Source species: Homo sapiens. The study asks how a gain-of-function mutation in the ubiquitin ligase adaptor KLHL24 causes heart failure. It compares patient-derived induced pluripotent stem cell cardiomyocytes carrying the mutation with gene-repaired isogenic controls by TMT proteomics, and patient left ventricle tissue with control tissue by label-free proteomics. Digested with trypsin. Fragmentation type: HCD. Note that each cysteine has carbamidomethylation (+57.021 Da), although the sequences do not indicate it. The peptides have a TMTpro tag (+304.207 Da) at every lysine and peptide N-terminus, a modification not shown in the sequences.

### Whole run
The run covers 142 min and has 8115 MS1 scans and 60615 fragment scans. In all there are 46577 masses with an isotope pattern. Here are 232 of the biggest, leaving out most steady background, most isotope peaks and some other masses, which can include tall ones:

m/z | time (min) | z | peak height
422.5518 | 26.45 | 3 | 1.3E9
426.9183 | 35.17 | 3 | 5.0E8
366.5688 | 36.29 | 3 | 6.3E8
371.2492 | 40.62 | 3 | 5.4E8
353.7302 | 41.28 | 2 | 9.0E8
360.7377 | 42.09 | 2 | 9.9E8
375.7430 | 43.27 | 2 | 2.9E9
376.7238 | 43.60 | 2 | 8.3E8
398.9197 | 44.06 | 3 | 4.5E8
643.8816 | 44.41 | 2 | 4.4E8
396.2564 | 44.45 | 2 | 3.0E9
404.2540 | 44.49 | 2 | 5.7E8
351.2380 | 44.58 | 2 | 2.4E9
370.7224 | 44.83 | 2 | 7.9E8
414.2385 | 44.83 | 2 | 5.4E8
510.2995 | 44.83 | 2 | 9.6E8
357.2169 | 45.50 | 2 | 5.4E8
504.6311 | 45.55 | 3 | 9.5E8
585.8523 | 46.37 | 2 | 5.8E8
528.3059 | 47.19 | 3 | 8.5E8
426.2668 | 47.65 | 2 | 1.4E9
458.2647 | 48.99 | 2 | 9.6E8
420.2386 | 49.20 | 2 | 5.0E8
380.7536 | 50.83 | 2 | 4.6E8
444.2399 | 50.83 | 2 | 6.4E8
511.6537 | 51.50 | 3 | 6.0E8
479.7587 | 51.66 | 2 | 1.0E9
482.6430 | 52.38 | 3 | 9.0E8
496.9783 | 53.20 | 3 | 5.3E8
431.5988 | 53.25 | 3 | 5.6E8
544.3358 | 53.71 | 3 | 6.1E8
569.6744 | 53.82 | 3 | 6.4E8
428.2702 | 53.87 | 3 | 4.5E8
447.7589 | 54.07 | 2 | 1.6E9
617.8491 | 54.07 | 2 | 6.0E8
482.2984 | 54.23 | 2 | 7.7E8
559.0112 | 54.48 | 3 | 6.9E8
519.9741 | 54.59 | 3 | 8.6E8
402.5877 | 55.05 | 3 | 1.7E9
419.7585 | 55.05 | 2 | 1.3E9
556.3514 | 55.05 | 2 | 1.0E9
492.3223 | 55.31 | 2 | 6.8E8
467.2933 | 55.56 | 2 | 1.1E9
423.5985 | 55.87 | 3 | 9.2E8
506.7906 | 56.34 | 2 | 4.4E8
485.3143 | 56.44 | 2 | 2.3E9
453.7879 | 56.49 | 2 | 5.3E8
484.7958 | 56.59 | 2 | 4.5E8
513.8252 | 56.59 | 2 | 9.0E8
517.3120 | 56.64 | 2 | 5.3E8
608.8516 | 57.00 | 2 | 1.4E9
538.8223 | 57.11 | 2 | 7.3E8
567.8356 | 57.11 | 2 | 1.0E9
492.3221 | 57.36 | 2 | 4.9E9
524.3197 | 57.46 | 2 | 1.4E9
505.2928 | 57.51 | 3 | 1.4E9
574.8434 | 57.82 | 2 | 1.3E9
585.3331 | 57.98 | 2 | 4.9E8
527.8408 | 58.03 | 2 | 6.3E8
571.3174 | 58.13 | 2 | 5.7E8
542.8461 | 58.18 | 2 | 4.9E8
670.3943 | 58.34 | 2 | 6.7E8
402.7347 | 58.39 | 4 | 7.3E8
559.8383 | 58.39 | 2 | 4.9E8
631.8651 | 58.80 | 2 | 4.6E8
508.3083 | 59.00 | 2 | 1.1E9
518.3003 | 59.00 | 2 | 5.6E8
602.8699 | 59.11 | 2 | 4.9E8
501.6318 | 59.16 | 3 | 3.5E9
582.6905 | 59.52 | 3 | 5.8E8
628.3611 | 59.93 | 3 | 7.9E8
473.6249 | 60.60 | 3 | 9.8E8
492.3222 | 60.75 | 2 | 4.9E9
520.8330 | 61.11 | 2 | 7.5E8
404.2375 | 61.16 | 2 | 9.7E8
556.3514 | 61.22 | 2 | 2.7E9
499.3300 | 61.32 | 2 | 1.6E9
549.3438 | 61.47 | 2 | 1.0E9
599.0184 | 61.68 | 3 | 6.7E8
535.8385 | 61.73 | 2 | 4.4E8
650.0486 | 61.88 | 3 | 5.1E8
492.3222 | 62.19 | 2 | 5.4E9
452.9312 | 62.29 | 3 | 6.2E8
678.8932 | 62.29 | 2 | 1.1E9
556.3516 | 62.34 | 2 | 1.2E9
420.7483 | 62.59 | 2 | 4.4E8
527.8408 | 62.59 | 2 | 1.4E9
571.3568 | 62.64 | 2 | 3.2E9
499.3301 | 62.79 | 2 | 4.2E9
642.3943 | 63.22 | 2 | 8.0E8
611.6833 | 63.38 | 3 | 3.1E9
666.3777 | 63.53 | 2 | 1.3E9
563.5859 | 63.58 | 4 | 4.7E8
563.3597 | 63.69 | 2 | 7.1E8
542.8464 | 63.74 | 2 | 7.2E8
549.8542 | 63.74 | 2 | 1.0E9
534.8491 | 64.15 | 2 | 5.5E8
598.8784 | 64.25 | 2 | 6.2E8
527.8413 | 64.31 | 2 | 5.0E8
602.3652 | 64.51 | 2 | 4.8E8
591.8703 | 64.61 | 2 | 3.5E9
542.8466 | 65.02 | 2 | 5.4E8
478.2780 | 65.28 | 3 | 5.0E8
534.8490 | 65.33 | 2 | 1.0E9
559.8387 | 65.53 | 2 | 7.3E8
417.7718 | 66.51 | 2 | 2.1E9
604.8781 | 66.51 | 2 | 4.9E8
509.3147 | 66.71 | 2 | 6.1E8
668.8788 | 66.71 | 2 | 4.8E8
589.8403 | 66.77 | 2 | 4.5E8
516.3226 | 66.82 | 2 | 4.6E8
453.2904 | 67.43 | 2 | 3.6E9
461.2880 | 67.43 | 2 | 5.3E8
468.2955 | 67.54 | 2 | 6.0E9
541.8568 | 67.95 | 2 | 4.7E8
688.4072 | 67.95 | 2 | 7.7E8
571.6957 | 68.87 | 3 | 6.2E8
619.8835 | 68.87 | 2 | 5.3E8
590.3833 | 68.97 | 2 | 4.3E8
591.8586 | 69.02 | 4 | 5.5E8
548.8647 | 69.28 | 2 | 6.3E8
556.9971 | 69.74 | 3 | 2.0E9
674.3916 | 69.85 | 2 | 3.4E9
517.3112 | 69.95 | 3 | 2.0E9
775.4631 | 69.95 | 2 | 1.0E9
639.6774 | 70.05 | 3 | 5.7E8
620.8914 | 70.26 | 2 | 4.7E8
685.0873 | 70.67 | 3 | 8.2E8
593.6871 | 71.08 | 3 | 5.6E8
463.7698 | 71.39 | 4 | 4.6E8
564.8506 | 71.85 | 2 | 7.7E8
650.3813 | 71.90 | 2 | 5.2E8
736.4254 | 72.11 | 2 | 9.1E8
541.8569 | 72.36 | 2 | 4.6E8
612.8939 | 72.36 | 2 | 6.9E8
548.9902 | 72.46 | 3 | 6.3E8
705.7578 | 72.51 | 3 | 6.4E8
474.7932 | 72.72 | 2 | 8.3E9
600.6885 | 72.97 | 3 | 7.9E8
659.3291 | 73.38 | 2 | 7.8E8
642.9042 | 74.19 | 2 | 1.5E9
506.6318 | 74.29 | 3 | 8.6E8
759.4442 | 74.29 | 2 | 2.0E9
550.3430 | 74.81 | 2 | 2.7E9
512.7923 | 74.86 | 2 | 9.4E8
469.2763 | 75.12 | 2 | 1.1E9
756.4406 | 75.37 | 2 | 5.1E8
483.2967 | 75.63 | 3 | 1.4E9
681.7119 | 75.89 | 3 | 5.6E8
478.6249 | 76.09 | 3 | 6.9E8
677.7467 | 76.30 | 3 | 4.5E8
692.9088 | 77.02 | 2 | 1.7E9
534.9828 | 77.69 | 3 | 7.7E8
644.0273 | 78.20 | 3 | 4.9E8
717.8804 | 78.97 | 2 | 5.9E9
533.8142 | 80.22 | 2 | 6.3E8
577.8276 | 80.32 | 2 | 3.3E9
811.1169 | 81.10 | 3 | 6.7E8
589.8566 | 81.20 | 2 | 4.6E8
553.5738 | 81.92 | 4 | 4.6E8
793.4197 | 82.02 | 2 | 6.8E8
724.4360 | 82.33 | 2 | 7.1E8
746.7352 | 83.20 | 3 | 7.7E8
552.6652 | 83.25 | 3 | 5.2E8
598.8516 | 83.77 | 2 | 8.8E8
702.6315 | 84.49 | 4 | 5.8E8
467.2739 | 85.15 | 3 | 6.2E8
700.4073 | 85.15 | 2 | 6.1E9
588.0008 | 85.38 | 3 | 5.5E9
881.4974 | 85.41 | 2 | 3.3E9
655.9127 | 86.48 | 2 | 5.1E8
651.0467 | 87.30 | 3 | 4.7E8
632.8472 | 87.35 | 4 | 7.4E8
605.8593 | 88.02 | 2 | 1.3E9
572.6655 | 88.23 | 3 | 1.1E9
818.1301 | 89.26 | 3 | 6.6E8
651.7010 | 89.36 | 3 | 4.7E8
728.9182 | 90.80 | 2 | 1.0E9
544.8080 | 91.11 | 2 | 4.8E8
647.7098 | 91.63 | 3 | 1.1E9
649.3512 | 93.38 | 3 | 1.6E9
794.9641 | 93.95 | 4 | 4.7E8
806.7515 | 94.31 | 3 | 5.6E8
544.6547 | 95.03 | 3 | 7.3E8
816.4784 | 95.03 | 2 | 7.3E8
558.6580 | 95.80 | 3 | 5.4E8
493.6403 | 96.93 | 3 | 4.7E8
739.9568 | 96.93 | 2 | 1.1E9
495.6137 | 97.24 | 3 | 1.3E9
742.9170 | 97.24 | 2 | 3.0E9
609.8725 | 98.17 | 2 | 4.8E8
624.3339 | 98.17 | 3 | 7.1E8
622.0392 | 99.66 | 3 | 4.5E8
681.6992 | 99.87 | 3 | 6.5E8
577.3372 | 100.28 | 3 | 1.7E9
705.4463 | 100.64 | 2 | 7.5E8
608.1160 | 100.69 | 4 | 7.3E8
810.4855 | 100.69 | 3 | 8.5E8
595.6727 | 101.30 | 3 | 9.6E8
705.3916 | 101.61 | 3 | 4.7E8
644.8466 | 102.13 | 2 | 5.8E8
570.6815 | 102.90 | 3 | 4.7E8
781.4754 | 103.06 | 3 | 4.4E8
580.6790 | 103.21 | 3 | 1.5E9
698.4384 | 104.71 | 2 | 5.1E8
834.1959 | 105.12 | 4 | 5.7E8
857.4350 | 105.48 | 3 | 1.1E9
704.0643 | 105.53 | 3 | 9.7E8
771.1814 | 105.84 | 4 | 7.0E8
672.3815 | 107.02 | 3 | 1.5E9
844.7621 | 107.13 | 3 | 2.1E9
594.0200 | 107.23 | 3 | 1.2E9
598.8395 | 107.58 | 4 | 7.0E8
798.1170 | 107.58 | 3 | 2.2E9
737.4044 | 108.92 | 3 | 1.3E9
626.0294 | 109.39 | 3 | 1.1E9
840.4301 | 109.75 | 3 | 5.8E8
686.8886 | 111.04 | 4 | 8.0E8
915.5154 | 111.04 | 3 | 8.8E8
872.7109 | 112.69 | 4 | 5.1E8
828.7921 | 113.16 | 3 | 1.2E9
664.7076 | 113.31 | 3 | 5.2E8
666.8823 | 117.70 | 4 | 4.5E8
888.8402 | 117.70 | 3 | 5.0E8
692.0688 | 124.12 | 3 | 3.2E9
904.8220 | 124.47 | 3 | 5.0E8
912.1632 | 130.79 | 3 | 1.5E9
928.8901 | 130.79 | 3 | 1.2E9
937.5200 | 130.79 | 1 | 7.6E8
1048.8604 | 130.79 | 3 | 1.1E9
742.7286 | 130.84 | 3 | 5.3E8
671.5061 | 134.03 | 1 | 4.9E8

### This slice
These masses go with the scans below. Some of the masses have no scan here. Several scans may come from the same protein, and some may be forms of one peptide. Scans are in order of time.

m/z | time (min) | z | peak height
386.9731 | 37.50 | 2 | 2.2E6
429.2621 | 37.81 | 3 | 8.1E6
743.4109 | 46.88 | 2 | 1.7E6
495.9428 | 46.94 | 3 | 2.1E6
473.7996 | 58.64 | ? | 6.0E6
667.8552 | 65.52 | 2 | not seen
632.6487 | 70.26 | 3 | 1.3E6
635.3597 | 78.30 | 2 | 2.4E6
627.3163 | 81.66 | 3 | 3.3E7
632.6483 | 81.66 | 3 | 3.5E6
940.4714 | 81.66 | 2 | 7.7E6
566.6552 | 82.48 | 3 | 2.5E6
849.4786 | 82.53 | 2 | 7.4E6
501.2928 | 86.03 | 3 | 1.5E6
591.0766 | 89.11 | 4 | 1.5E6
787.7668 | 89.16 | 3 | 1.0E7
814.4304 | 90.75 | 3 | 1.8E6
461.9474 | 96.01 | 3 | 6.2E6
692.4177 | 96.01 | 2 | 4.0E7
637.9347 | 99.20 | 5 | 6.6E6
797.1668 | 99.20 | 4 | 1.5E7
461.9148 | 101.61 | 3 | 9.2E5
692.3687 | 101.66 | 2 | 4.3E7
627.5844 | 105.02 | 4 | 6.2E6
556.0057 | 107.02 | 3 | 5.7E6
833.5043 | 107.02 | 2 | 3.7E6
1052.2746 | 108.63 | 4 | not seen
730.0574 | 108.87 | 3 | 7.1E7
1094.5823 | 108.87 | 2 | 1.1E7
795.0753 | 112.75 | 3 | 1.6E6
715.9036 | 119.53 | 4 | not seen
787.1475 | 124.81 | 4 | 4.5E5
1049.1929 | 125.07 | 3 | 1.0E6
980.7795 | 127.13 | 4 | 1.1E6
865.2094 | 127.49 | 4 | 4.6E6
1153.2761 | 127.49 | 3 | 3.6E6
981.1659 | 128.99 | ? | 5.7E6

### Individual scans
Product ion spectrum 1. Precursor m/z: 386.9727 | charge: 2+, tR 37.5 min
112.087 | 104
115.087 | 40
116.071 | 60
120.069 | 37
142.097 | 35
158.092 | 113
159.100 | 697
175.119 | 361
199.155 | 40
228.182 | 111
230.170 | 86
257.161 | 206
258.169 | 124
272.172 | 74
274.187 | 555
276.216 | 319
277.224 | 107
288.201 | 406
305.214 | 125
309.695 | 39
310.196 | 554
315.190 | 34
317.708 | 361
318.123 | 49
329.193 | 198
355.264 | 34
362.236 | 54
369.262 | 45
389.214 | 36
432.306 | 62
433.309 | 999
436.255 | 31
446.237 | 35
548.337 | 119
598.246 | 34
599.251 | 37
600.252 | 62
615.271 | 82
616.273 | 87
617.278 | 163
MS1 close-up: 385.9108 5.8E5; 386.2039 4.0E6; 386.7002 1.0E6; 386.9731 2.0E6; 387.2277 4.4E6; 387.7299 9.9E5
Labelled peaks: no assignments
Peptide: not identified

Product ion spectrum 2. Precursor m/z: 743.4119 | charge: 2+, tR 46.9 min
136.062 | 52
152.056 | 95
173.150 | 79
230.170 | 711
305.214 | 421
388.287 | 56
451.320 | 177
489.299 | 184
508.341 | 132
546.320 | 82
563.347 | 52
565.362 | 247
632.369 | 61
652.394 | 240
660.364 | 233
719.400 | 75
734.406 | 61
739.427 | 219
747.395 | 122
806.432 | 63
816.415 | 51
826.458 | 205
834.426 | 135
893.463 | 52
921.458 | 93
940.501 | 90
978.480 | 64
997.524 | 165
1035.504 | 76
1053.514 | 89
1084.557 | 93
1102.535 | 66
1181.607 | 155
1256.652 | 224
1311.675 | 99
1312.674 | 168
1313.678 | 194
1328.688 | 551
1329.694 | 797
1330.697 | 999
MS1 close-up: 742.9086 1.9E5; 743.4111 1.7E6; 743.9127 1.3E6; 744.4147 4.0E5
Labelled peaks: y1 +K 451.32; y2 +G 508.34; y3 +G 565.36; y4 +S 652.39; y5 +S 739.43; y6 +S 826.46; y7 +N 940.50; y8 +G 997.52; y9 +S 1084.56; b2 +PS 489.30; b3 +G 546.32; b4 +N 660.36; b5 +S 747.40; b6 +S 834.43; b7 +S 921.46; b8 +G 978.48; b9 +G 1035.50; b6-H2O 816.42; a4 632.37; a5 719.40; a6 806.43; a7 893.46; p-H2O(2+) 734.41; whole tag 305.21
Peptide: PSGNSSSGGK
Match confidence: almost certain

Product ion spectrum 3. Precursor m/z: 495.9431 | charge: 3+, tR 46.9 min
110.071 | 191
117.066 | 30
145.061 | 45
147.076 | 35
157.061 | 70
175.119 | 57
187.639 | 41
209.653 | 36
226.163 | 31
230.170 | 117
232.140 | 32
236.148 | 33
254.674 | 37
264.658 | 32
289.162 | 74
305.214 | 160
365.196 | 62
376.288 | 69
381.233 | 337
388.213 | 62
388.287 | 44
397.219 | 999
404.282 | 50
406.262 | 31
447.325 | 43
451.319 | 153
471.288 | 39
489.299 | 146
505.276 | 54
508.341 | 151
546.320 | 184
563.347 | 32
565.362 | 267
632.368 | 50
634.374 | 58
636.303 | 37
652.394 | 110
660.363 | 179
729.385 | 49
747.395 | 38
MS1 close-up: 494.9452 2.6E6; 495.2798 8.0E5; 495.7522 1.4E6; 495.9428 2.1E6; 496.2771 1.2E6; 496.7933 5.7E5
Same neutral mass as scan 2, in a different charge state and at about the same time. Recurring here: scan 2's b2, b3, b4, b5, y1, y2, y3 and y4.
Labelled peaks: y1 +K 451.32; y1(2+) 226.16; y2 +G 508.34; y2(2+) 254.67; y3 +G 565.36; y4 +S 652.39; b2 +PS 489.30; b3 +G 546.32; b4 +N 660.36; b5 +S 747.40; b2-H2O 471.29; b5-H2O 729.39; a4 632.37; whole tag 305.21
Peptide: PSGNSSSGGK
Match confidence: almost certain

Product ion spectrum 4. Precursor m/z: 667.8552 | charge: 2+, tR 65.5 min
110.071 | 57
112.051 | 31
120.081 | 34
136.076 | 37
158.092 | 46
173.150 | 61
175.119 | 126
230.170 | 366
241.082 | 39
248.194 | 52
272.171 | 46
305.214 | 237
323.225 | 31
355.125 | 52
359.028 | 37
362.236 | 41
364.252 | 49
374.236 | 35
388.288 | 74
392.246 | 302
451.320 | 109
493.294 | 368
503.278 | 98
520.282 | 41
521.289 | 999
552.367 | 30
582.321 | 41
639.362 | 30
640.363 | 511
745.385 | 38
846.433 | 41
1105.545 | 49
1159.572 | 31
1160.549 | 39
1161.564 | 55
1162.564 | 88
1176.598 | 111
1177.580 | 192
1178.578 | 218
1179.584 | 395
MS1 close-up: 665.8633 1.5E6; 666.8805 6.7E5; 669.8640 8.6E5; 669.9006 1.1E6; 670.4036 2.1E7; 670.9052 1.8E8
Labelled peaks: y1 +R 175.12; b1 +G 362.24; b3 +YG 582.32; b4 +Y 745.39; b5 +T 846.43; y1-NH3 158.09; Imm-Y 136.08; whole tag 305.21
Peptide: GYGYTINSR
Match confidence: highly likely

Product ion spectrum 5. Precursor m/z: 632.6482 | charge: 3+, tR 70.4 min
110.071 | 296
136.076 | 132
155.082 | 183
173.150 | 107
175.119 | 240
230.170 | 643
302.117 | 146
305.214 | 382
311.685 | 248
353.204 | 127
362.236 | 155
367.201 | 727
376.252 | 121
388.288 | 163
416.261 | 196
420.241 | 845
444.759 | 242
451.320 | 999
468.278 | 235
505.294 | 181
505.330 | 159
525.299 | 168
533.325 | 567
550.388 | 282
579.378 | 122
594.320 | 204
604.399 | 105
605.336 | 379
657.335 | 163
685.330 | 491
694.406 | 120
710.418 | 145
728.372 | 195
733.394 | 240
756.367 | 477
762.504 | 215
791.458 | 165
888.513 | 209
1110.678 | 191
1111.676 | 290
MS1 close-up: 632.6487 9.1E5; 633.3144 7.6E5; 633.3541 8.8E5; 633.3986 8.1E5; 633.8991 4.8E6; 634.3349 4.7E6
Labelled peaks: y1 +K 451.32; y2 +V 550.39; y3 +C 710.42; b1 +G 362.24; b2 +Y 525.30; b3 +C 685.33; b4 +A 756.37; a3 657.34; a4 728.37; PGM[Oxidation] internal 302.12; Imm-Y 136.08; whole tag 305.21
Peptide: GYCAPGM[Oxidation]ECVK
Match confidence: almost certain

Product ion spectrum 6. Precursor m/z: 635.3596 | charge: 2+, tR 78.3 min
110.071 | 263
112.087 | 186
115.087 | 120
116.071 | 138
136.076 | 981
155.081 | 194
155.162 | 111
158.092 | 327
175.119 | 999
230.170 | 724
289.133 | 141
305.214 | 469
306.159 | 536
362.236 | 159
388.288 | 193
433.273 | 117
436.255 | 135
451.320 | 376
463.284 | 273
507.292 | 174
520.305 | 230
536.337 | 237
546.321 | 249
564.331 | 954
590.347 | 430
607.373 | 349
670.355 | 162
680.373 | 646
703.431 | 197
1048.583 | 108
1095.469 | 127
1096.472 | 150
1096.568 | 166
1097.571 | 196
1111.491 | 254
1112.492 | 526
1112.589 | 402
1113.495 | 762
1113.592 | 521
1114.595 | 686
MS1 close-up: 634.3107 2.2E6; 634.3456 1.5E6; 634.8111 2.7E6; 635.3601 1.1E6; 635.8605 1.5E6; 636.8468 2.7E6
Labelled peaks: y1 +R 175.12; y5 680.37; b1 +G 362.24; b3 +LD 590.35; b4 +I 703.43; y1-NH3 158.09; Imm-R-NH3 112.09; Imm-Y 136.08; whole tag 305.21
Peptide: GLDIYQTR
Match confidence: highly likely

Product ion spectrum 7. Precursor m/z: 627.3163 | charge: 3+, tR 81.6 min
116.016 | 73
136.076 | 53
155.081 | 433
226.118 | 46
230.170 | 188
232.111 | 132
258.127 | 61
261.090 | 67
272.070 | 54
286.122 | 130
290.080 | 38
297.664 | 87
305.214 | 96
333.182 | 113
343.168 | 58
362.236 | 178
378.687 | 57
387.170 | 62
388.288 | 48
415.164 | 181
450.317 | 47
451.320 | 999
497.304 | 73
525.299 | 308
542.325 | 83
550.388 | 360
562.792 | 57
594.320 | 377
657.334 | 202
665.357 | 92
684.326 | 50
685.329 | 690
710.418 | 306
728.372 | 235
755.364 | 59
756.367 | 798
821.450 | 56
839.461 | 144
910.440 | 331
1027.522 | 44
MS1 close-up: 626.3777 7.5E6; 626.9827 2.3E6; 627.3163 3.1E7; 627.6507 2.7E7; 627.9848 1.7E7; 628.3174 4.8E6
Against scan 5, the neutral mass is about 16.00 Da lighter. The peaks in common include scan 5's b1, b2, b3, b4, y1, y2 and y3.
Labelled peaks: y1 +K 451.32; y2 +V 550.39; y3 +C 710.42; y4 +E 839.46; y6 +GM 1027.52; y7(2+) +P 562.79; b1 +G 362.24; b2 +Y 525.30; b3 +C 685.33; b4 +A 756.37; b6 +PG 910.44; y4-H2O 821.45; a2 497.30; a3 657.33; a4 728.37; PG internal 155.08; APG internal 226.12; ME internal 261.09; EC-H2O internal 272.07; PGM internal 286.12; EC internal 290.08; PGME internal 415.16; Imm-Y 136.08; whole tag 305.21
Peptide: GYCAPGMECVK
Match confidence: almost certain

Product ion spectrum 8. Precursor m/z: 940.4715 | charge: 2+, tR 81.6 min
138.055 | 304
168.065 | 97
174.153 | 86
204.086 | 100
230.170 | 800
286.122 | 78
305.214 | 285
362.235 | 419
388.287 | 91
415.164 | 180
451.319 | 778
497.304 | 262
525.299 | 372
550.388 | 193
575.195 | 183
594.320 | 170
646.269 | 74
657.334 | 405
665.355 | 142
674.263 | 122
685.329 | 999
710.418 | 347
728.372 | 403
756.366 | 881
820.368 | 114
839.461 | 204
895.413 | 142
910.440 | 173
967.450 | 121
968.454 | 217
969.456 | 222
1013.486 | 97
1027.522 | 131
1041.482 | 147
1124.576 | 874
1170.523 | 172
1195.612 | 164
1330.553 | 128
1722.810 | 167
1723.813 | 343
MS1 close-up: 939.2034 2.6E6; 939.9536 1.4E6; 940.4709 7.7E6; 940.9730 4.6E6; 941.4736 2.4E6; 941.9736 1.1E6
The same neutral mass as scan 7, at another charge and at about the same time. The peaks in common include scan 7's b3, b4, b6, y1, y2, y3, y4 and y6.
Labelled peaks: y1 +K 451.32; y2 +V 550.39; y3 +C 710.42; y4 +E 839.46; y6 +GM 1027.52; y7 +P 1124.58; y8 +A 1195.61; b1 +G 362.24; b2 +Y 525.30; b3 +C 685.33; b4 +A 756.37; b6 +PG 910.44; b7 +M 1041.48; b8 +E 1170.52; b9 +C 1330.55; a2 497.30; a3 657.33; a4 728.37; a7 1013.49; PGM internal 286.12; PGME internal 415.16; PGMEC internal 575.20; PGMECV internal 674.26; whole tag 305.21
Peptide: GYCAPGMECVK
Match confidence: almost certain

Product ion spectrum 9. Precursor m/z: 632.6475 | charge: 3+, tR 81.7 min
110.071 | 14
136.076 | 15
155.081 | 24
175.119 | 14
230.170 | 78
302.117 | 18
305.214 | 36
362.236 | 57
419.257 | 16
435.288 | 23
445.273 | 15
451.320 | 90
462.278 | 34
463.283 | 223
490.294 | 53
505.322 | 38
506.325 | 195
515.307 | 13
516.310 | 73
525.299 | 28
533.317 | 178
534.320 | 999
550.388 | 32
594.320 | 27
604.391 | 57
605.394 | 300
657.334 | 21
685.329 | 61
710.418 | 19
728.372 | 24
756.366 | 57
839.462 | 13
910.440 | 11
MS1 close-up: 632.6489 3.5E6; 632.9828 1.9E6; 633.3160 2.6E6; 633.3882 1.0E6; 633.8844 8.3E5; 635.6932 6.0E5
Same precursor as scan 5, but 11 min later. Recurring here: that scan's b1, b2, b3, b4, y1, y2 and y3.
Labelled peaks: y1 +K 451.32; y2 +V 550.39; y3 +C 710.42; y4 +E 839.46; b1 +G 362.24; b2 +Y 525.30; b3 +C 685.33; b4 +A 756.37; b6 +PG 910.44; a3 657.33; a4 728.37; Imm-Y 136.08; whole tag 305.21
Peptide: GYCAPGM[Oxidation]ECVK
Match confidence: highly likely

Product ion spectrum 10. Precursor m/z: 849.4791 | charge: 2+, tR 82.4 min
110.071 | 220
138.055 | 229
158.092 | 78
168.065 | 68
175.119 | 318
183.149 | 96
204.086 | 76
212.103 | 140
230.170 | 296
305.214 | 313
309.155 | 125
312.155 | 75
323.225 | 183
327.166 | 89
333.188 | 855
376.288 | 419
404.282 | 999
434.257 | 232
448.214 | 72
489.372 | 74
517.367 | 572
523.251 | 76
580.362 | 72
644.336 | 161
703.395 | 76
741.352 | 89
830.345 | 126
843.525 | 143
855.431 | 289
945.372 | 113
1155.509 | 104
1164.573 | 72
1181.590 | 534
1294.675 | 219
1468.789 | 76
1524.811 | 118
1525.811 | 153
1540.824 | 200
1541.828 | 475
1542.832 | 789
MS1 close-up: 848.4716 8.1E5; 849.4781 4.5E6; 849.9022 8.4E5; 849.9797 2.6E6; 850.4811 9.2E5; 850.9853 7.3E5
Labelled peaks: y1 +R 175.12; y3 +AS 333.19; y4 +D 448.21; y6 +PV 644.34; y8 +PN 855.43; y11 +PTQ 1181.59; y12 +L 1294.68; b1 +V 404.28; b2 +L 517.37; b5 +PTQ 843.53; y1-NH3 158.09; y7-NH3 741.35; y11-NH3 1164.57; a1 376.29; a2 489.37; PN internal 212.10; PNP internal 309.16; PVD internal 312.16; PTQ internal 327.17; PNPVD internal 523.25; whole tag 305.21
Peptide: VLPTQPNPVDASR
Match confidence: almost certain

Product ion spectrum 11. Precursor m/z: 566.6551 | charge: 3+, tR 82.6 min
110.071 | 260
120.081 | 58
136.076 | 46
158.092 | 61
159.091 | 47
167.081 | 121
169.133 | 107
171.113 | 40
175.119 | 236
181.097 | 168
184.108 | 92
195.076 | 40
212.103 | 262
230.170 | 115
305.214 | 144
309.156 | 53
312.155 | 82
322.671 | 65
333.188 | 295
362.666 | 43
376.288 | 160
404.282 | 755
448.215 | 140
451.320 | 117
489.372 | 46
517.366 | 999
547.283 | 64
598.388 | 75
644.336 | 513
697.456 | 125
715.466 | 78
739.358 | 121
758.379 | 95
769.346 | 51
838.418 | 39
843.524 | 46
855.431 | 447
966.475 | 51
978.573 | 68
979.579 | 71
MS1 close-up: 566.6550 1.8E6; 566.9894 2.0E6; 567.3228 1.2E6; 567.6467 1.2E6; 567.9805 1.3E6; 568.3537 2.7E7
Same neutral mass as scan 10, in a different charge state and at about the same time. The peaks in common include that scan's b1, b2, b5, y1, y3, y4, y6 and y8.
Labelled peaks: y1 +R 175.12; y3 +AS 333.19; y4 +D 448.22; y5 +V 547.28; y6 +P 644.34; y6(2+) 322.67; y7 +N 758.38; y8 +P 855.43; b1 +V 404.28; b2 +L 517.37; b4 +PT 715.47; b5 +Q 843.52; y1-NH3 158.09; b4-H2O 697.46; a1 376.29; a2 489.37; PN-CO internal 184.11; PN internal 212.10; PNP internal 309.16; PVD internal 312.16; whole tag 305.21
Peptide: VLPTQPNPVDASR
Match confidence: almost certain

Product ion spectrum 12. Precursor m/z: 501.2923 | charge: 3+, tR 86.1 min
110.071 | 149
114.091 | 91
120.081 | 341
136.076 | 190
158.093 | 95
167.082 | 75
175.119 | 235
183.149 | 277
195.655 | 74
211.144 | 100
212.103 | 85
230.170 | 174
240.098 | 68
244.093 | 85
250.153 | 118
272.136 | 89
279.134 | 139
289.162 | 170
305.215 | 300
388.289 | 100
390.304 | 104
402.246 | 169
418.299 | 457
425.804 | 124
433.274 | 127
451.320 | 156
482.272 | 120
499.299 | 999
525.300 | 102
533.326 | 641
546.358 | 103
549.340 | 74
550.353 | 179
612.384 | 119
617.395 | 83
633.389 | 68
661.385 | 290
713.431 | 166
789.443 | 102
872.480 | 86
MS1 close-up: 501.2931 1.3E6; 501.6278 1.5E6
Labelled peaks: y1 +R 175.12; y3 +GG 289.16; y4 +L 402.25; y5 +P 499.30; y5(2+) 250.15; y6 +L 612.38; y7 +T 713.43; b1 +L 418.30; b2 +D 533.33; b3 +Q 661.39; b4 +Q 789.44; y1-NH3 158.09; y3-NH3 272.14; y5-NH3 482.27; b5-H2O 872.48; a1 390.30; a3 633.39; LP-CO internal 183.15; LP internal 211.14; DQ internal 244.09; whole tag 305.22
Peptide: LDQQTLPLGGR
Match confidence: almost certain

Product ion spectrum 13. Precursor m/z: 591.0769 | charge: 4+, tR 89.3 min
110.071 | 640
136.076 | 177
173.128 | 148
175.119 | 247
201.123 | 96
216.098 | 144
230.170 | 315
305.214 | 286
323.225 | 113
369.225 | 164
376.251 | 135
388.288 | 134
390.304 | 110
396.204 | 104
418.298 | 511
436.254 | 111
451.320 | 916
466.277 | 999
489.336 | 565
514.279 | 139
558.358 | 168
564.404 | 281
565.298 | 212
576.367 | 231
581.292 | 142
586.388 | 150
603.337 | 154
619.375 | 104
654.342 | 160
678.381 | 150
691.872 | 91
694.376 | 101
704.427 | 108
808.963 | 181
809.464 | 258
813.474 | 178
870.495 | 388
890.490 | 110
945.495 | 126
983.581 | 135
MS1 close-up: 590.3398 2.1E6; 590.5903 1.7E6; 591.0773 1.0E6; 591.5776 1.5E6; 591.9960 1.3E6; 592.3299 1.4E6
Labelled peaks: y1 +R 175.12; y3 +PP 369.23; y4 +P 466.28; y5 +H 603.34; y7 +PI 813.47; y8 +G 870.50; y9 +L 983.58; b1 +L 418.30; b2 +A 489.34; b3 +S 576.37; b4 +Q 704.43; b3-H2O 558.36; b7-H2O 945.50; a1 390.30; SI-CO internal 173.13; SI internal 201.12; SQ internal 216.10; Imm-H 110.07; whole tag 305.21
Peptide: LASQGDSISSQLGPIHPPPR
Match confidence: almost certain

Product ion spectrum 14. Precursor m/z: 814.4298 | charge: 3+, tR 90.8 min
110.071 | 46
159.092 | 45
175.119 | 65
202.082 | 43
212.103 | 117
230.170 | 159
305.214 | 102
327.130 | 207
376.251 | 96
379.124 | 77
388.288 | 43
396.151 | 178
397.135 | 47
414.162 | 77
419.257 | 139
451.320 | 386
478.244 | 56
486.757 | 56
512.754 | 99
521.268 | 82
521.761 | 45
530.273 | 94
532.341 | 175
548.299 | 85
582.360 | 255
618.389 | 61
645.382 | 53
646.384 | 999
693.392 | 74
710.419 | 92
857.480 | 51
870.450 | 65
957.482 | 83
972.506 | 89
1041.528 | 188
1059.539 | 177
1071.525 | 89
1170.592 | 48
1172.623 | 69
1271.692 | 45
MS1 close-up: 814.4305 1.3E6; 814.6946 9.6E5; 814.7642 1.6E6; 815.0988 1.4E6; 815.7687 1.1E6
Labelled peaks: y1 +K 451.32; y2 +M 582.36; y3 +Q 710.42; y4 +C 870.45; y5 +S 957.48; y6 +N 1071.53; y7 +V 1170.59; b1 +N 419.26; b2 +L 532.34; b3 +N 646.38; b5 +PN 857.48; b6 +D 972.51; b7 +S 1059.54; b8 +I 1172.62; b9 +V 1271.69; y3-NH3 693.39; b7-H2O 1041.53; a3 618.39; NS internal 202.08; NP internal 212.10; PND internal 327.13; PNDS internal 414.16; whole tag 305.21
Peptide: NLNPNDSIVVNSCQMK
Match confidence: almost certain

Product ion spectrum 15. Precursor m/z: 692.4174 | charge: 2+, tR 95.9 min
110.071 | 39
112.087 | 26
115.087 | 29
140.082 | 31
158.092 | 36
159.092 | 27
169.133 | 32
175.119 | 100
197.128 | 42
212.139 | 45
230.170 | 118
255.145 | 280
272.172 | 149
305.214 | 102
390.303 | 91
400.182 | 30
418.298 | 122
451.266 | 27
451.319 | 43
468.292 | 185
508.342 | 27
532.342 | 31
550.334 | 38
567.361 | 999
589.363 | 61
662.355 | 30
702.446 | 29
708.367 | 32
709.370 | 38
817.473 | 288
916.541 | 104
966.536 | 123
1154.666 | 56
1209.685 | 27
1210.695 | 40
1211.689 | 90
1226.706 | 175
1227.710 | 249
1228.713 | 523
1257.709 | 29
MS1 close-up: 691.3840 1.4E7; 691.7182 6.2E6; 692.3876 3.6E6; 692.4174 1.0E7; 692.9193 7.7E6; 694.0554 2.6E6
Labelled peaks: y1 +R 175.12; y2 +P 272.17; y4 +PV 468.29; y5 +V 567.36; y10 966.54; b1 +I 418.30; b3 +GG 532.34; b4 +G 589.36; b5 +I 702.45; b6 +D 817.47; b7 +V 916.54; y1-NH3 158.09; y2-NH3 255.15; y4-NH3 451.27; y5-NH3 550.33; a1 390.30; VP-CO internal 169.13; VP internal 197.13; Imm-R-NH3 112.09; whole tag 305.21
Peptide: IGGGIDVPVPR
Match confidence: almost certain

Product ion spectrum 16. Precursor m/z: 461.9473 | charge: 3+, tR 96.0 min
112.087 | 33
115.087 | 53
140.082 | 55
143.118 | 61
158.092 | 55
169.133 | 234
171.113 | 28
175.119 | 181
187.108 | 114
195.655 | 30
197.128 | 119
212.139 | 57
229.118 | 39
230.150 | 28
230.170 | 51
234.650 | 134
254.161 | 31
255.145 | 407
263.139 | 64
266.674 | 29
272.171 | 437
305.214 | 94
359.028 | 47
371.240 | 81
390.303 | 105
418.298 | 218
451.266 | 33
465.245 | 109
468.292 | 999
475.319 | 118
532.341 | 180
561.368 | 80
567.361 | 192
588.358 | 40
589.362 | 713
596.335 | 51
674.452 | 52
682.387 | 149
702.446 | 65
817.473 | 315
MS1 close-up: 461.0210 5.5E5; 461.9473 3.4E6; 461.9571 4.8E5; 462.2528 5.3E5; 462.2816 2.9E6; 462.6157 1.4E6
The same neutral mass as scan 15, at another charge and at about the same time. The peaks in common include that scan's b3, b4, b5, b6, y1, y2, y4 and y5.
Labelled peaks: y1 +R 175.12; y2 +P 272.17; y3 +V 371.24; y4 +P 468.29; y4(2+) 234.65; y5 +V 567.36; y6 +D 682.39; b1 +I 418.30; b2 +G 475.32; b3 +G 532.34; b4 +G 589.36; b5 +I 702.45; b6 +D 817.47; y1-NH3 158.09; y2-H2O 254.16; y2-NH3 255.15; y4-NH3 451.27; a1 390.30; a4 561.37; a5 674.45; GI-CO internal 143.12; VP-CO internal 169.13; GI internal 171.11; VP internal 197.13; ID internal 229.12; Imm-R-NH3 112.09; whole tag 305.21
Peptide: IGGGIDVPVPR
Match confidence: almost certain

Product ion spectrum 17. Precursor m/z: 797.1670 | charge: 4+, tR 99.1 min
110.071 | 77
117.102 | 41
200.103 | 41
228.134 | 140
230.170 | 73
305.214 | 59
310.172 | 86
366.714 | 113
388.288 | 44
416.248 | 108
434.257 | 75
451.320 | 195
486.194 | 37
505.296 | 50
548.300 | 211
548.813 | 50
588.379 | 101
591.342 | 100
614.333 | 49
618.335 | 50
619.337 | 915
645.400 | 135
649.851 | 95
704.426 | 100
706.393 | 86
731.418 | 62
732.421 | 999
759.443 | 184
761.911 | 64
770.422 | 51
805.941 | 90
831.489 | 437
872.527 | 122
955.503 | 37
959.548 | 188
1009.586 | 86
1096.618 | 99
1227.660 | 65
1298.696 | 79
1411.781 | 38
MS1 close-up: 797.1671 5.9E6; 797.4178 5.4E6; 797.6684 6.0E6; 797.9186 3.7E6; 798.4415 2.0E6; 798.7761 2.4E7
Labelled peaks: y1 +K 451.32; y2 +H 588.38; y3 +G 645.40; y4 +N 759.44; y5 +L 872.53; y6 +H 1009.59; y6(2+) 505.30; y7 +S 1096.62; y7(2+) 548.81; y8 +M 1227.66; y8(2+) 614.33; y9 +A 1298.70; y9(2+) 649.85; y10 +L 1411.78; y10(2+) 706.39; y11(2+) +Q 770.42; y12(2+) +A 805.94; y14(3+) +NQ 618.34; y15(2+) +G 955.50; b1 +E 434.26; b2 +N 548.30; b3 +A 619.34; b4 +L 732.42; b5 +V 831.49; b6 +Q 959.55; y11-NH3(2+) 761.91; a3 591.34; a4 704.43; QA internal 200.10; VQ internal 228.13; Imm-H 110.07; whole tag 305.21
Peptide: ENALVQMADGNQAQLAMSHLNGHK
Match confidence: almost certain

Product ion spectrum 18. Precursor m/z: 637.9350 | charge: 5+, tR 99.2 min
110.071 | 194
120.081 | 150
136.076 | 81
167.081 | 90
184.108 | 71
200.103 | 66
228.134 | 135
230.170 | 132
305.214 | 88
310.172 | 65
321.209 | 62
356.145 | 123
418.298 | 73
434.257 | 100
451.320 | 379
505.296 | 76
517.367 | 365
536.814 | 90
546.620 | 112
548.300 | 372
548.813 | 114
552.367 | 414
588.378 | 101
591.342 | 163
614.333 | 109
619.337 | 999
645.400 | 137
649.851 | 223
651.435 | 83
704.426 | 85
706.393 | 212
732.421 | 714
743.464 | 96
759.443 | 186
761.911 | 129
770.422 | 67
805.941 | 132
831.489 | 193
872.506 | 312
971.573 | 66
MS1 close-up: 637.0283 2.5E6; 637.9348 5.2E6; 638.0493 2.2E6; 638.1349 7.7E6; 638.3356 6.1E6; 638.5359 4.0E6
Same neutral mass as scan 17, at another charge and at about the same time. Recurring here: that scan's y4, y6(2+), y7(2+), y8(2+), y9(2+), y10(2+), y11(2+) and y12(2+).
Labelled peaks: y1 +K 451.32; y2 +H 588.38; y3 +G 645.40; y4 +N 759.44; y6(2+) +HL 505.30; y7(2+) +S 548.81; y8(2+) +M 614.33; y9(2+) +A 649.85; y10(2+) +L 706.39; y11(2+) +Q 770.42; y12(2+) +A 805.94; b1 +E 434.26; b2 +N 548.30; b3 +A 619.34; b4 +L 732.42; b5 +V 831.49; y11-NH3(2+) 761.91; a3 591.34; a4 704.43; QA internal 200.10; VQ internal 228.13; Imm-H 110.07; whole tag 305.21
Peptide: ENALVQMADGNQAQLAMSHLNGHK
Match confidence: almost certain

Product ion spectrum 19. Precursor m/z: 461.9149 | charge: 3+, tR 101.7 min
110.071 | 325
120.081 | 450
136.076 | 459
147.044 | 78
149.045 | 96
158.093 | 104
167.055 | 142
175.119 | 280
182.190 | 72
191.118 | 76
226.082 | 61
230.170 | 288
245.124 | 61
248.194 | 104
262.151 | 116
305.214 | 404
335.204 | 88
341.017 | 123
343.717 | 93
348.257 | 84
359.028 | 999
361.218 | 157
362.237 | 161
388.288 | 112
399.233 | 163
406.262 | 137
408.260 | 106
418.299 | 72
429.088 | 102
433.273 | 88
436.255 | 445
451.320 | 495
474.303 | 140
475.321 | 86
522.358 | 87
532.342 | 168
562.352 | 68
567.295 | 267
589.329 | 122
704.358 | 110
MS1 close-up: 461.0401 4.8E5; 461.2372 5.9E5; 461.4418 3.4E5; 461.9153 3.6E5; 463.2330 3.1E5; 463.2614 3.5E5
Labelled peaks: y1 +R 175.12; y2 +S 262.15; y3 +V 361.22; y4 +I 474.30; y5 +D 589.33; y6 +D 704.36; b1 +M 436.26; b2 +M 567.30; y1-NH3 158.09; y2-NH3 245.12; a1 408.26; whole tag 305.21
Peptide: MMLDDIVSR
Match confidence: almost certain

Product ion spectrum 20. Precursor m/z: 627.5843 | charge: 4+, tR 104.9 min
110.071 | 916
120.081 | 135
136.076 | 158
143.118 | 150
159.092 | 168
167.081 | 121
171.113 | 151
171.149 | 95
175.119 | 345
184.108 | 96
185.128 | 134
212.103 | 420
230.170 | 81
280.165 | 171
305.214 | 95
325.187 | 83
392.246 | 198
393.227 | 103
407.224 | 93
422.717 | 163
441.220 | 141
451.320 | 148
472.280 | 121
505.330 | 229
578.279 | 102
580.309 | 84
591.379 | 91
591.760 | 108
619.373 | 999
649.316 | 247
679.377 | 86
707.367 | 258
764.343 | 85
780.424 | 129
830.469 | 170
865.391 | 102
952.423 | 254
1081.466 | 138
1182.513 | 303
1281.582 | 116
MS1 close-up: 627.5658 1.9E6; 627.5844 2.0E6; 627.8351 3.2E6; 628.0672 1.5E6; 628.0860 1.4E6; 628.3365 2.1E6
Labelled peaks: y1 +R 175.12; y3 +HE 441.22; y4 +H 578.28; y5 +A 649.32; y6 +D 764.34; y7 +T 865.39; y8 +S 952.42; y9 +E 1081.47; y10 +T 1182.51; y10(2+) 591.76; y11 +V 1281.58; b1 +S 392.25; b2 +L 505.33; b3 +N 619.37; b5 +PN 830.47; a3 591.38; AV-CO internal 143.12; AV internal 171.11; NP-CO internal 184.11; LA internal 185.13; NP internal 212.10; LNP internal 325.19; Imm-H 110.07; whole tag 305.21
Peptide: SLNPNLLAVVTESTDAHHER
Match confidence: almost certain
Looks chimeric with: TWDHFWLNEGHTVYLER, charge 4, m/z 627.57; its peaks: y4 580.31; y5 679.38; b3 707.37; y6 780.42

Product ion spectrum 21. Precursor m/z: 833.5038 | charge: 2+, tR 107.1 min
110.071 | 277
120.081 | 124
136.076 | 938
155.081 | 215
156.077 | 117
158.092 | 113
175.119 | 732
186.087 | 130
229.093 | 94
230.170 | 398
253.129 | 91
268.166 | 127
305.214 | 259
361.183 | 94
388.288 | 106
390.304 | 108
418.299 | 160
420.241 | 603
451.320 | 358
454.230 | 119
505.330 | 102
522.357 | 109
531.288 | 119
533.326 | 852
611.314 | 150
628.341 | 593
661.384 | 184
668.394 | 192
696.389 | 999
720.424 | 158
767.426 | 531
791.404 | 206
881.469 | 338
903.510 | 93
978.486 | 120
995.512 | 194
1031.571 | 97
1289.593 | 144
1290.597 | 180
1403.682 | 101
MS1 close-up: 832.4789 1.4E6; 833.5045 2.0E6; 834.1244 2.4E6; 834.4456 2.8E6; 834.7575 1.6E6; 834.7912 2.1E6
Labelled peaks: y1 +K 451.32; y2 +A 522.36; b1 +I 418.30; b3 +QD 661.38; b5 +LE 903.51; b6 +Q 1031.57; y2-NH3 505.33; a1 390.30; whole tag 305.21
Peptide: IQDLEQLAK
Match confidence: highly likely
Not ruled out: IDQLEQLAK - less likely

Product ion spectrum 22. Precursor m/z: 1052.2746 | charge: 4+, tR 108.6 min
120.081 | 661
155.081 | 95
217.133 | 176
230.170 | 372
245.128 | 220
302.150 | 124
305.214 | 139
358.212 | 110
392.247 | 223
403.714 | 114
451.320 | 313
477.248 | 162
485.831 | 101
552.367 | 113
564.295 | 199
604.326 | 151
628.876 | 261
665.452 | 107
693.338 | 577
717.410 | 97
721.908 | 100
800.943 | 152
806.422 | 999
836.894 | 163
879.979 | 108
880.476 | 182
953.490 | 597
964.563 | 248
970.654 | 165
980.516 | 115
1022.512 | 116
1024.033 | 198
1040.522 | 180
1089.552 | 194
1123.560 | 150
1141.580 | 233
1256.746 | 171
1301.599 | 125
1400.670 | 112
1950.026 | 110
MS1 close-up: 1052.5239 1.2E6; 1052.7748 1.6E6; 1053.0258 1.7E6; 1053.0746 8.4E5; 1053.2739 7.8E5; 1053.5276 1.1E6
Labelled peaks: y1 +K 451.32; y3 +SK 970.65; y3(2+) 485.83; y6 +GND 1256.75; y6(2+) 628.88; y24(3+) 1022.51; b3 +GSD 564.30; b4 +E 693.34; b5 +L 806.42; b6 +F 953.49; b7 +S 1040.52; b8 +T 1141.58; b9 +C 1301.60; b10 +V 1400.67; b8-H2O 1123.56; GP internal 155.08; PF-CO internal 217.13; PF internal 245.13; GPF internal 302.15; PFI internal 358.21; Imm-F 120.08; whole tag 305.21
Peptide: GSDELFSTCVTNGPFIMSSNSASAANGNDSKK
Match confidence: highly likely
Looks chimeric with: SPDLYFNPSDITK, charge 2, m/z 1053.08; its peaks: y2 552.37; b3 604.33; y3 665.45; b4 717.41; b5 880.48; y6 964.56

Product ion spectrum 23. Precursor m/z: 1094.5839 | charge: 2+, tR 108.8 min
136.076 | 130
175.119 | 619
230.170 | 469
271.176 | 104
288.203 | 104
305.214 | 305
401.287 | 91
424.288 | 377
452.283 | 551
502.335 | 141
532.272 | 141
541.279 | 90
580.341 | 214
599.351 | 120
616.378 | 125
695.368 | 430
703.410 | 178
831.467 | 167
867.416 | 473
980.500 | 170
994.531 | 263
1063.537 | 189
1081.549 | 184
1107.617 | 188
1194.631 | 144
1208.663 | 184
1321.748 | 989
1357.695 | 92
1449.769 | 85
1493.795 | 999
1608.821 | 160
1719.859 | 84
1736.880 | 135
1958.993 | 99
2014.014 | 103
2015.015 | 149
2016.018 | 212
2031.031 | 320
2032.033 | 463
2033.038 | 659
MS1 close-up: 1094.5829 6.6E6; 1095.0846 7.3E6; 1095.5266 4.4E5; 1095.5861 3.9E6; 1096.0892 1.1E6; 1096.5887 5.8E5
Labelled peaks: y1 +R 175.12; y2 +L 288.20; y3 +I 401.29; y4 +T 502.34; y5 +N 616.38; y6 +S 703.41; y7 +Q 831.47; y8 +Y 994.53; y9 +L 1107.62; y10 +T 1208.66; y11 +L 1321.75; y13 +GD 1493.80; y14 +D 1608.82; y15 +Q 1736.88; b1 +F 452.28; b2 +Q 580.34; b3 +D 695.37; b5 +GD 867.42; b6 +L 980.50; b7 +T 1081.55; b8 +L 1194.63; b9 +Y 1357.70; y2-NH3 271.18; y5-NH3 599.35; y15-NH3 1719.86; b7-H2O 1063.54; a1 424.29; Imm-Y 136.08; whole tag 305.21
Peptide: FQDGDLTLYQSNTILR
Match confidence: almost certain

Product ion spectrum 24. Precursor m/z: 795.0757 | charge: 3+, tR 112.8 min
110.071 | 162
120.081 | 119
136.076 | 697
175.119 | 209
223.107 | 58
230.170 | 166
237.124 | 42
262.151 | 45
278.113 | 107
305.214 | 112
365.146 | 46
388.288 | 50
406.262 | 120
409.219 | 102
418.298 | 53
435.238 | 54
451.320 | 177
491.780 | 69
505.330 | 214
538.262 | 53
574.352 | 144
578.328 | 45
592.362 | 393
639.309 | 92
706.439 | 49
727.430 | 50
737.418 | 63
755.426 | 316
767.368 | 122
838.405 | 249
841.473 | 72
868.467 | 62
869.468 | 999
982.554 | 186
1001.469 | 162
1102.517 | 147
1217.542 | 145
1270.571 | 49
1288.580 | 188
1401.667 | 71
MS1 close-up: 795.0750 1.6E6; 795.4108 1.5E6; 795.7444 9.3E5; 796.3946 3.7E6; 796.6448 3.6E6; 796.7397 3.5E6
Labelled peaks: y1 +R 175.12; y2 +S 262.15; y3 +F 409.22; y4 +E 538.26; y5 +T 639.31; y6 +Q 767.37; y7 +A 838.41; y8 +Y 1001.47; y9 +T 1102.52; y10 +D 1217.54; y11 +A 1288.58; y12 +L 1401.67; b1 +T 406.26; b2 +V 505.33; b3 +S 592.36; b4 +Y 755.43; b5 +N 869.47; b6 +I 982.55; y11-H2O 1270.57; b3-H2O 574.35; b4-H2O 737.42; a4 727.43; a5 841.47; YN internal 278.11; SYN internal 365.15; Imm-F 120.08; Imm-Y 136.08; whole tag 305.21
Peptide: TVSYNILADTYAQTEFSR
Match confidence: almost certain

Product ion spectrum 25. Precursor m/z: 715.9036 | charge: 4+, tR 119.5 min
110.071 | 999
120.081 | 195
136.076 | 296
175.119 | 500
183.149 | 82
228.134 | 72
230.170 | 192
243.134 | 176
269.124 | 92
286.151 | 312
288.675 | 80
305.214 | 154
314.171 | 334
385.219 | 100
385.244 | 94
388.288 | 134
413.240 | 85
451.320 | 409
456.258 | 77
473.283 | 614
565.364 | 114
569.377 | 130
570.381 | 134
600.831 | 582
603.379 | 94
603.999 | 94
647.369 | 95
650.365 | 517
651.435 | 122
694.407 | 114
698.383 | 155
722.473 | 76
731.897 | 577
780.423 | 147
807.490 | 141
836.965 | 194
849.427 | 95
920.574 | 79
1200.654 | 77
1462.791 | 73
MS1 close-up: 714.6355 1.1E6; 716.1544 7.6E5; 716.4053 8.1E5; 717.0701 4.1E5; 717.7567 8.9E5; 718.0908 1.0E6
Labelled peaks: y1 +K 451.32; y2 +N 565.36; y3 +E 694.41; y4 +L 807.49; y5 +I 920.57; b2(2+) +RD 288.68; b8 1200.65; b8(2+) 600.83; b9(2+) +V 650.37; b10 +Y 1462.79; b10(2+) 731.90; b11(2+) +P 780.42; b12(2+) +I 836.97; b13(3+) +H 604.00; LE internal 243.13; ALE internal 314.17; VALE internal 413.24; Imm-H 110.07; Imm-Y 136.08; whole tag 305.21
Peptide: RDPVALEDVYPIHMILENK
Match confidence: almost certain

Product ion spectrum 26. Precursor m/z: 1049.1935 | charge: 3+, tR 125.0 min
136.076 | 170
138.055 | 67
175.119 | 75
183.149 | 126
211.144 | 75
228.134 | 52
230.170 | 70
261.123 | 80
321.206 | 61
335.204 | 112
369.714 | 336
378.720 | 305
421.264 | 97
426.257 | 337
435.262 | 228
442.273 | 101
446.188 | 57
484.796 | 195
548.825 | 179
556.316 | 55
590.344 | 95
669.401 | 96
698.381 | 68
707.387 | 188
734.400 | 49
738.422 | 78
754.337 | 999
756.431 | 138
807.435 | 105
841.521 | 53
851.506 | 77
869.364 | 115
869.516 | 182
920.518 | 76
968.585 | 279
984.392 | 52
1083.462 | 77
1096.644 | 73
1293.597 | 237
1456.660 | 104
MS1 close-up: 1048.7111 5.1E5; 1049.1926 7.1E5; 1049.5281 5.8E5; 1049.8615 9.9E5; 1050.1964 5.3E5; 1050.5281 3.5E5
Labelled peaks: y1 +R 175.12; y6 754.34; y7 +D 869.36; y8 +D 984.39; y9 +V 1083.46; y11 +PI 1293.60; y12 +Y 1456.66; b1 +H 442.27; b3 +GG 556.32; b4 +L 669.40; b4(2+) 335.20; b5 +S 756.43; b5(2+) 378.72; b6 +L 869.52; b6(2+) 435.26; b7 +V 968.59; b7(2+) 484.80; b8 +Q 1096.64; b8(2+) 548.83; b11(2+) +TTD 707.39; b5-H2O 738.42; b5-H2O(2+) 369.71; b6-H2O 851.51; b6-H2O(2+) 426.26; b9-H2O(2+) 590.34; b11-H2O(2+) 698.38; a6 841.52; PI-CO internal 183.15; PI internal 211.14; VQ internal 228.13; YP internal 261.12; QTTD internal 446.19; Imm-Y 136.08
Peptide: HGGLSLVQTTDYIYPIVDDPYMMGR
Match confidence: almost certain

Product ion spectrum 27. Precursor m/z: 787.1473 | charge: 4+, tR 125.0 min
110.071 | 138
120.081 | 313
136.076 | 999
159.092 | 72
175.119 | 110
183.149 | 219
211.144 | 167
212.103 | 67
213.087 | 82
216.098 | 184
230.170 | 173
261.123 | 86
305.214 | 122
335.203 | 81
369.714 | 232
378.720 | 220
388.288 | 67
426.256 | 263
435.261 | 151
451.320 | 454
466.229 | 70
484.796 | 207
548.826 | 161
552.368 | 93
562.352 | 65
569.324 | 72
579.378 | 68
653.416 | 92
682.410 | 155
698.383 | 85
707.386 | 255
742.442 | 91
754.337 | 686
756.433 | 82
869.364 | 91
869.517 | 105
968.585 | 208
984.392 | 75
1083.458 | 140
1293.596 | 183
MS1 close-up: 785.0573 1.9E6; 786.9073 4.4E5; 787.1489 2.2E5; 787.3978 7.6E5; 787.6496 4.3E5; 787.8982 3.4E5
Same neutral mass as scan 26, in a different charge state and at about the same time. Shared peaks include that scan's b8(2+), b11(2+), y1, y6, y7, y8, y9 and y11.
Labelled peaks: y1 +R 175.12; y6 754.34; y7 +D 869.36; y8 +D 984.39; y9 +V 1083.46; y11 +PI 1293.60; b4(2+) 335.20; b5 +S 756.43; b5(2+) 378.72; b6 +L 869.52; b6(2+) 435.26; b7 +V 968.59; b7(2+) 484.80; b8(2+) +Q 548.83; b11(2+) +TTD 707.39; b5-H2O(2+) 369.71; b6-H2O(2+) 426.26; b11-H2O(2+) 698.38; PI-CO internal 183.15; PI internal 211.14; DP internal 213.09; YP internal 261.12; Imm-H 110.07; Imm-Y 136.08; whole tag 305.21
Peptide: HGGLSLVQTTDYIYPIVDDPYMMGR
Match confidence: almost certain

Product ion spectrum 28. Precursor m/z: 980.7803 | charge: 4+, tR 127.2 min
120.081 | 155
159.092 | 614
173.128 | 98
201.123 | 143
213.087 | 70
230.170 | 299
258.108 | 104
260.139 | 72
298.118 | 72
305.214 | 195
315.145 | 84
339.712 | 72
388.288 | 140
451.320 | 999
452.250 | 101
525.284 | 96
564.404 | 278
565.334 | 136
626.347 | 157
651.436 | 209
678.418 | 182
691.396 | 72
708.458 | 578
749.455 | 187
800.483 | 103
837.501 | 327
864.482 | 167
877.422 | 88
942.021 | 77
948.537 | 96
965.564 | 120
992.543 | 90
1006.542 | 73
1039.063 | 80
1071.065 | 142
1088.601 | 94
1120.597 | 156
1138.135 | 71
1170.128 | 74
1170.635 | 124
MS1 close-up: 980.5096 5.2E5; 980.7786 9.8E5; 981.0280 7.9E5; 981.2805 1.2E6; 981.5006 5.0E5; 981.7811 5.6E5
Labelled peaks: y1 +K 451.32; y2 +L 564.40; y3 +S 651.44; y4 +G 708.46; y5 +E 837.50; y6 +Q 965.56; b1 +M[Oxidation] 452.25; b2 +L 565.33; b3 +L 678.42; b4 +A 749.46; b5 +D 864.48; b6 +Q 992.54; b11(2+) 942.02; b12(2+) +E 1006.54; b13(2+) +E 1071.07; b14(2+) +V 1120.60; b15(2+) +V 1170.13; y6-NH3 948.54; b5-CH4SO 800.48; VT-CO internal 173.13; VT internal 201.12; QE internal 258.11; WQ internal 315.15; KEE internal 691.40; Imm-W 159.09; whole tag 305.21; b15(2+) 13C 1170.64
Peptide: M[Oxidation]LLADQGQSWKEEVVTVETWQEGSLK
Match confidence: almost certain

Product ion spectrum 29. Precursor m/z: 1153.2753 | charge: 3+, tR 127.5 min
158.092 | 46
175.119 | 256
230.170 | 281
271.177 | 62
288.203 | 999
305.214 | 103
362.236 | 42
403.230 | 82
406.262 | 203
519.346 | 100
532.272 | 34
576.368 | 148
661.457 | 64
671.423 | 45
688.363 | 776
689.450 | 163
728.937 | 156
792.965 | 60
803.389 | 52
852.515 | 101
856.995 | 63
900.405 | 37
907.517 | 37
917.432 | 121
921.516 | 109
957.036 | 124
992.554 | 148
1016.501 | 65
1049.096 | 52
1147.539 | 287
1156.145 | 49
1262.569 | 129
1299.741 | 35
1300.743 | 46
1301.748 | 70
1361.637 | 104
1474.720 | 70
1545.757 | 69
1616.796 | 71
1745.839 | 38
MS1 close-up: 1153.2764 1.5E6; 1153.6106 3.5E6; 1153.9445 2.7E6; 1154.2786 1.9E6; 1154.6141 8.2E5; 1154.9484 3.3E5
Labelled peaks: y1 +R 175.12; y2 +L 288.20; y3 +D 403.23; y4 +E 532.27; y6 +GV 688.36; y7 +D 803.39; y8 +N 917.43; y9 +V 1016.50; y10 +M 1147.54; y11 +D 1262.57; y12 +V 1361.64; y13 +L 1474.72; y14 +A 1545.76; y15 +A 1616.80; y16 +E 1745.84; b1 +T 406.26; b2 +L 519.35; b3 +G 576.37; b4 +L 689.45; b5 +Y 852.52; b7(2+) +GK 671.42; b8(2+) +D 728.94; b9(2+) +Q 792.97; b10(2+) +Q 857.00; b11(2+) +E 921.52; b12(2+) +A 957.04; b13(2+) +A 992.55; b14(2+) +L 1049.10; b16(2+) +VD 1156.15; y1-NH3 158.09; y2-NH3 271.18; y8-NH3 900.41; a4 661.46; whole tag 305.21
Peptide: TLGLYGKDQQEAALVDMVNDGVEDLR
Match confidence: almost certain

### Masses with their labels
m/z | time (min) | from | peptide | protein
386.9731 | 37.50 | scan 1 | unknown | -
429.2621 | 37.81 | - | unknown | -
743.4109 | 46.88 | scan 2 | PSGNSSSGGK | PIN1 (or a close relative)
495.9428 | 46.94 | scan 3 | PSGNSSSGGK | PIN1 (or a close relative)
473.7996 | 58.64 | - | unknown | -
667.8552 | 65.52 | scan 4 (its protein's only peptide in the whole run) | GYGYTINSR | MINPP1 (rests on one peptide)
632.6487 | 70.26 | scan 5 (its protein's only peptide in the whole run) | GYCAPGM[Oxidation]ECVK | IGFBP7 (rests on one peptide)
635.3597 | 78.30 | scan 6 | GLDIYQTR | EMC1
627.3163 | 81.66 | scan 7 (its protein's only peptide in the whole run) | GYCAPGMECVK | IGFBP7 (rests on one peptide)
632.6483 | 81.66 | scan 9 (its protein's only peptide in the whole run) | GYCAPGM[Oxidation]ECVK | IGFBP7 (rests on one peptide)
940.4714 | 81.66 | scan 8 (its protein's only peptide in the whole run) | GYCAPGMECVK | IGFBP7 (rests on one peptide)
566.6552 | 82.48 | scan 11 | VLPTQPNPVDASR | EMC1
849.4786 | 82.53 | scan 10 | VLPTQPNPVDASR | EMC1
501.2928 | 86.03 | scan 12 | LDQQTLPLGGR | RBM10
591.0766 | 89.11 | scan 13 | LASQGDSISSQLGPIHPPPR | KHSRP
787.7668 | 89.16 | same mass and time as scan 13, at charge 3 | LASQGDSISSQLGPIHPPPR | KHSRP
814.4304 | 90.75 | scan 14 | NLNPNDSIVVNSCQMK | GTF3C1
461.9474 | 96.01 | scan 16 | IGGGIDVPVPR | KHSRP
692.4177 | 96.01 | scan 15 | IGGGIDVPVPR | KHSRP
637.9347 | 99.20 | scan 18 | ENALVQMADGNQAQLAMSHLNGHK | PTBP1
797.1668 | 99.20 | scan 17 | ENALVQMADGNQAQLAMSHLNGHK | PTBP1
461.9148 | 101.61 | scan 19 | MMLDDIVSR | KHSRP
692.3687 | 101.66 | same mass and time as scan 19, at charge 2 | MMLDDIVSR | KHSRP
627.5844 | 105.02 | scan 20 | SLNPNLLAVVTESTDAHHER | EMC1
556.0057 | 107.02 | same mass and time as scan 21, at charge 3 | IQDLEQLAK | BNIP1
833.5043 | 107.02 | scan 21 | IQDLEQLAK | BNIP1
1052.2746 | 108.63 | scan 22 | GSDELFSTCVTNGPFIMSSNSASAANGNDSKK | PTBP1
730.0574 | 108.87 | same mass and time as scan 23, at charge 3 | FQDGDLTLYQSNTILR | GSTP1
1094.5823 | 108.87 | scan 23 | FQDGDLTLYQSNTILR | GSTP1
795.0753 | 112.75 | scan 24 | TVSYNILADTYAQTEFSR | PDE12
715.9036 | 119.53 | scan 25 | RDPVALEDVYPIHMILENK | GTF3C1
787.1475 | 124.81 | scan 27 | HGGLSLVQTTDYIYPIVDDPYMMGR | SEPHS1
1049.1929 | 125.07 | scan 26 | HGGLSLVQTTDYIYPIVDDPYMMGR | SEPHS1
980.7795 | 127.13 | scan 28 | M[Oxidation]LLADQGQSWKEEVVTVETWQEGSLK | GSTP1
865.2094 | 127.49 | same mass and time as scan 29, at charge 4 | TLGLYGKDQQEAALVDMVNDGVEDLR | GSTP1
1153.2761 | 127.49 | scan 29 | TLGLYGKDQQEAALVDMVNDGVEDLR | GSTP1
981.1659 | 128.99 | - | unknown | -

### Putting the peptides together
- Scans 6, 10, 11 and 20: 3 peptides of ER membrane protein complex subunit 1 (EMC1, Q8N766). These scans cover residues 276-288, 735-754 and 939-946 of its 993 residues.
- Scans 13, 15, 16 and 19: 3 peptides of Far upstream element-binding protein 2 (KHSRP, Q92945). These scans cover residues 123-142, 206-214 and 321-331 of its 711 residues.
- Scans 14 and 25: 2 peptides of General transcription factor 3C polypeptide 1 (GTF3C1, Q12789). These scans cover residues 89-107 and 1661-1676 of its 2109 residues.
- Scans 17, 18 and 22: 2 peptides of Polypyrimidine tract-binding protein 1 (PTBP1, P26599). These scans cover residues 15-46 and 401-424 of its 557 residues.
- Scans 23, 28 and 29: 3 peptides of Glutathione S-transferase P (GSTP1, P09211). These scans cover residues 20-45, 56-71 and 76-101 of its 210 residues.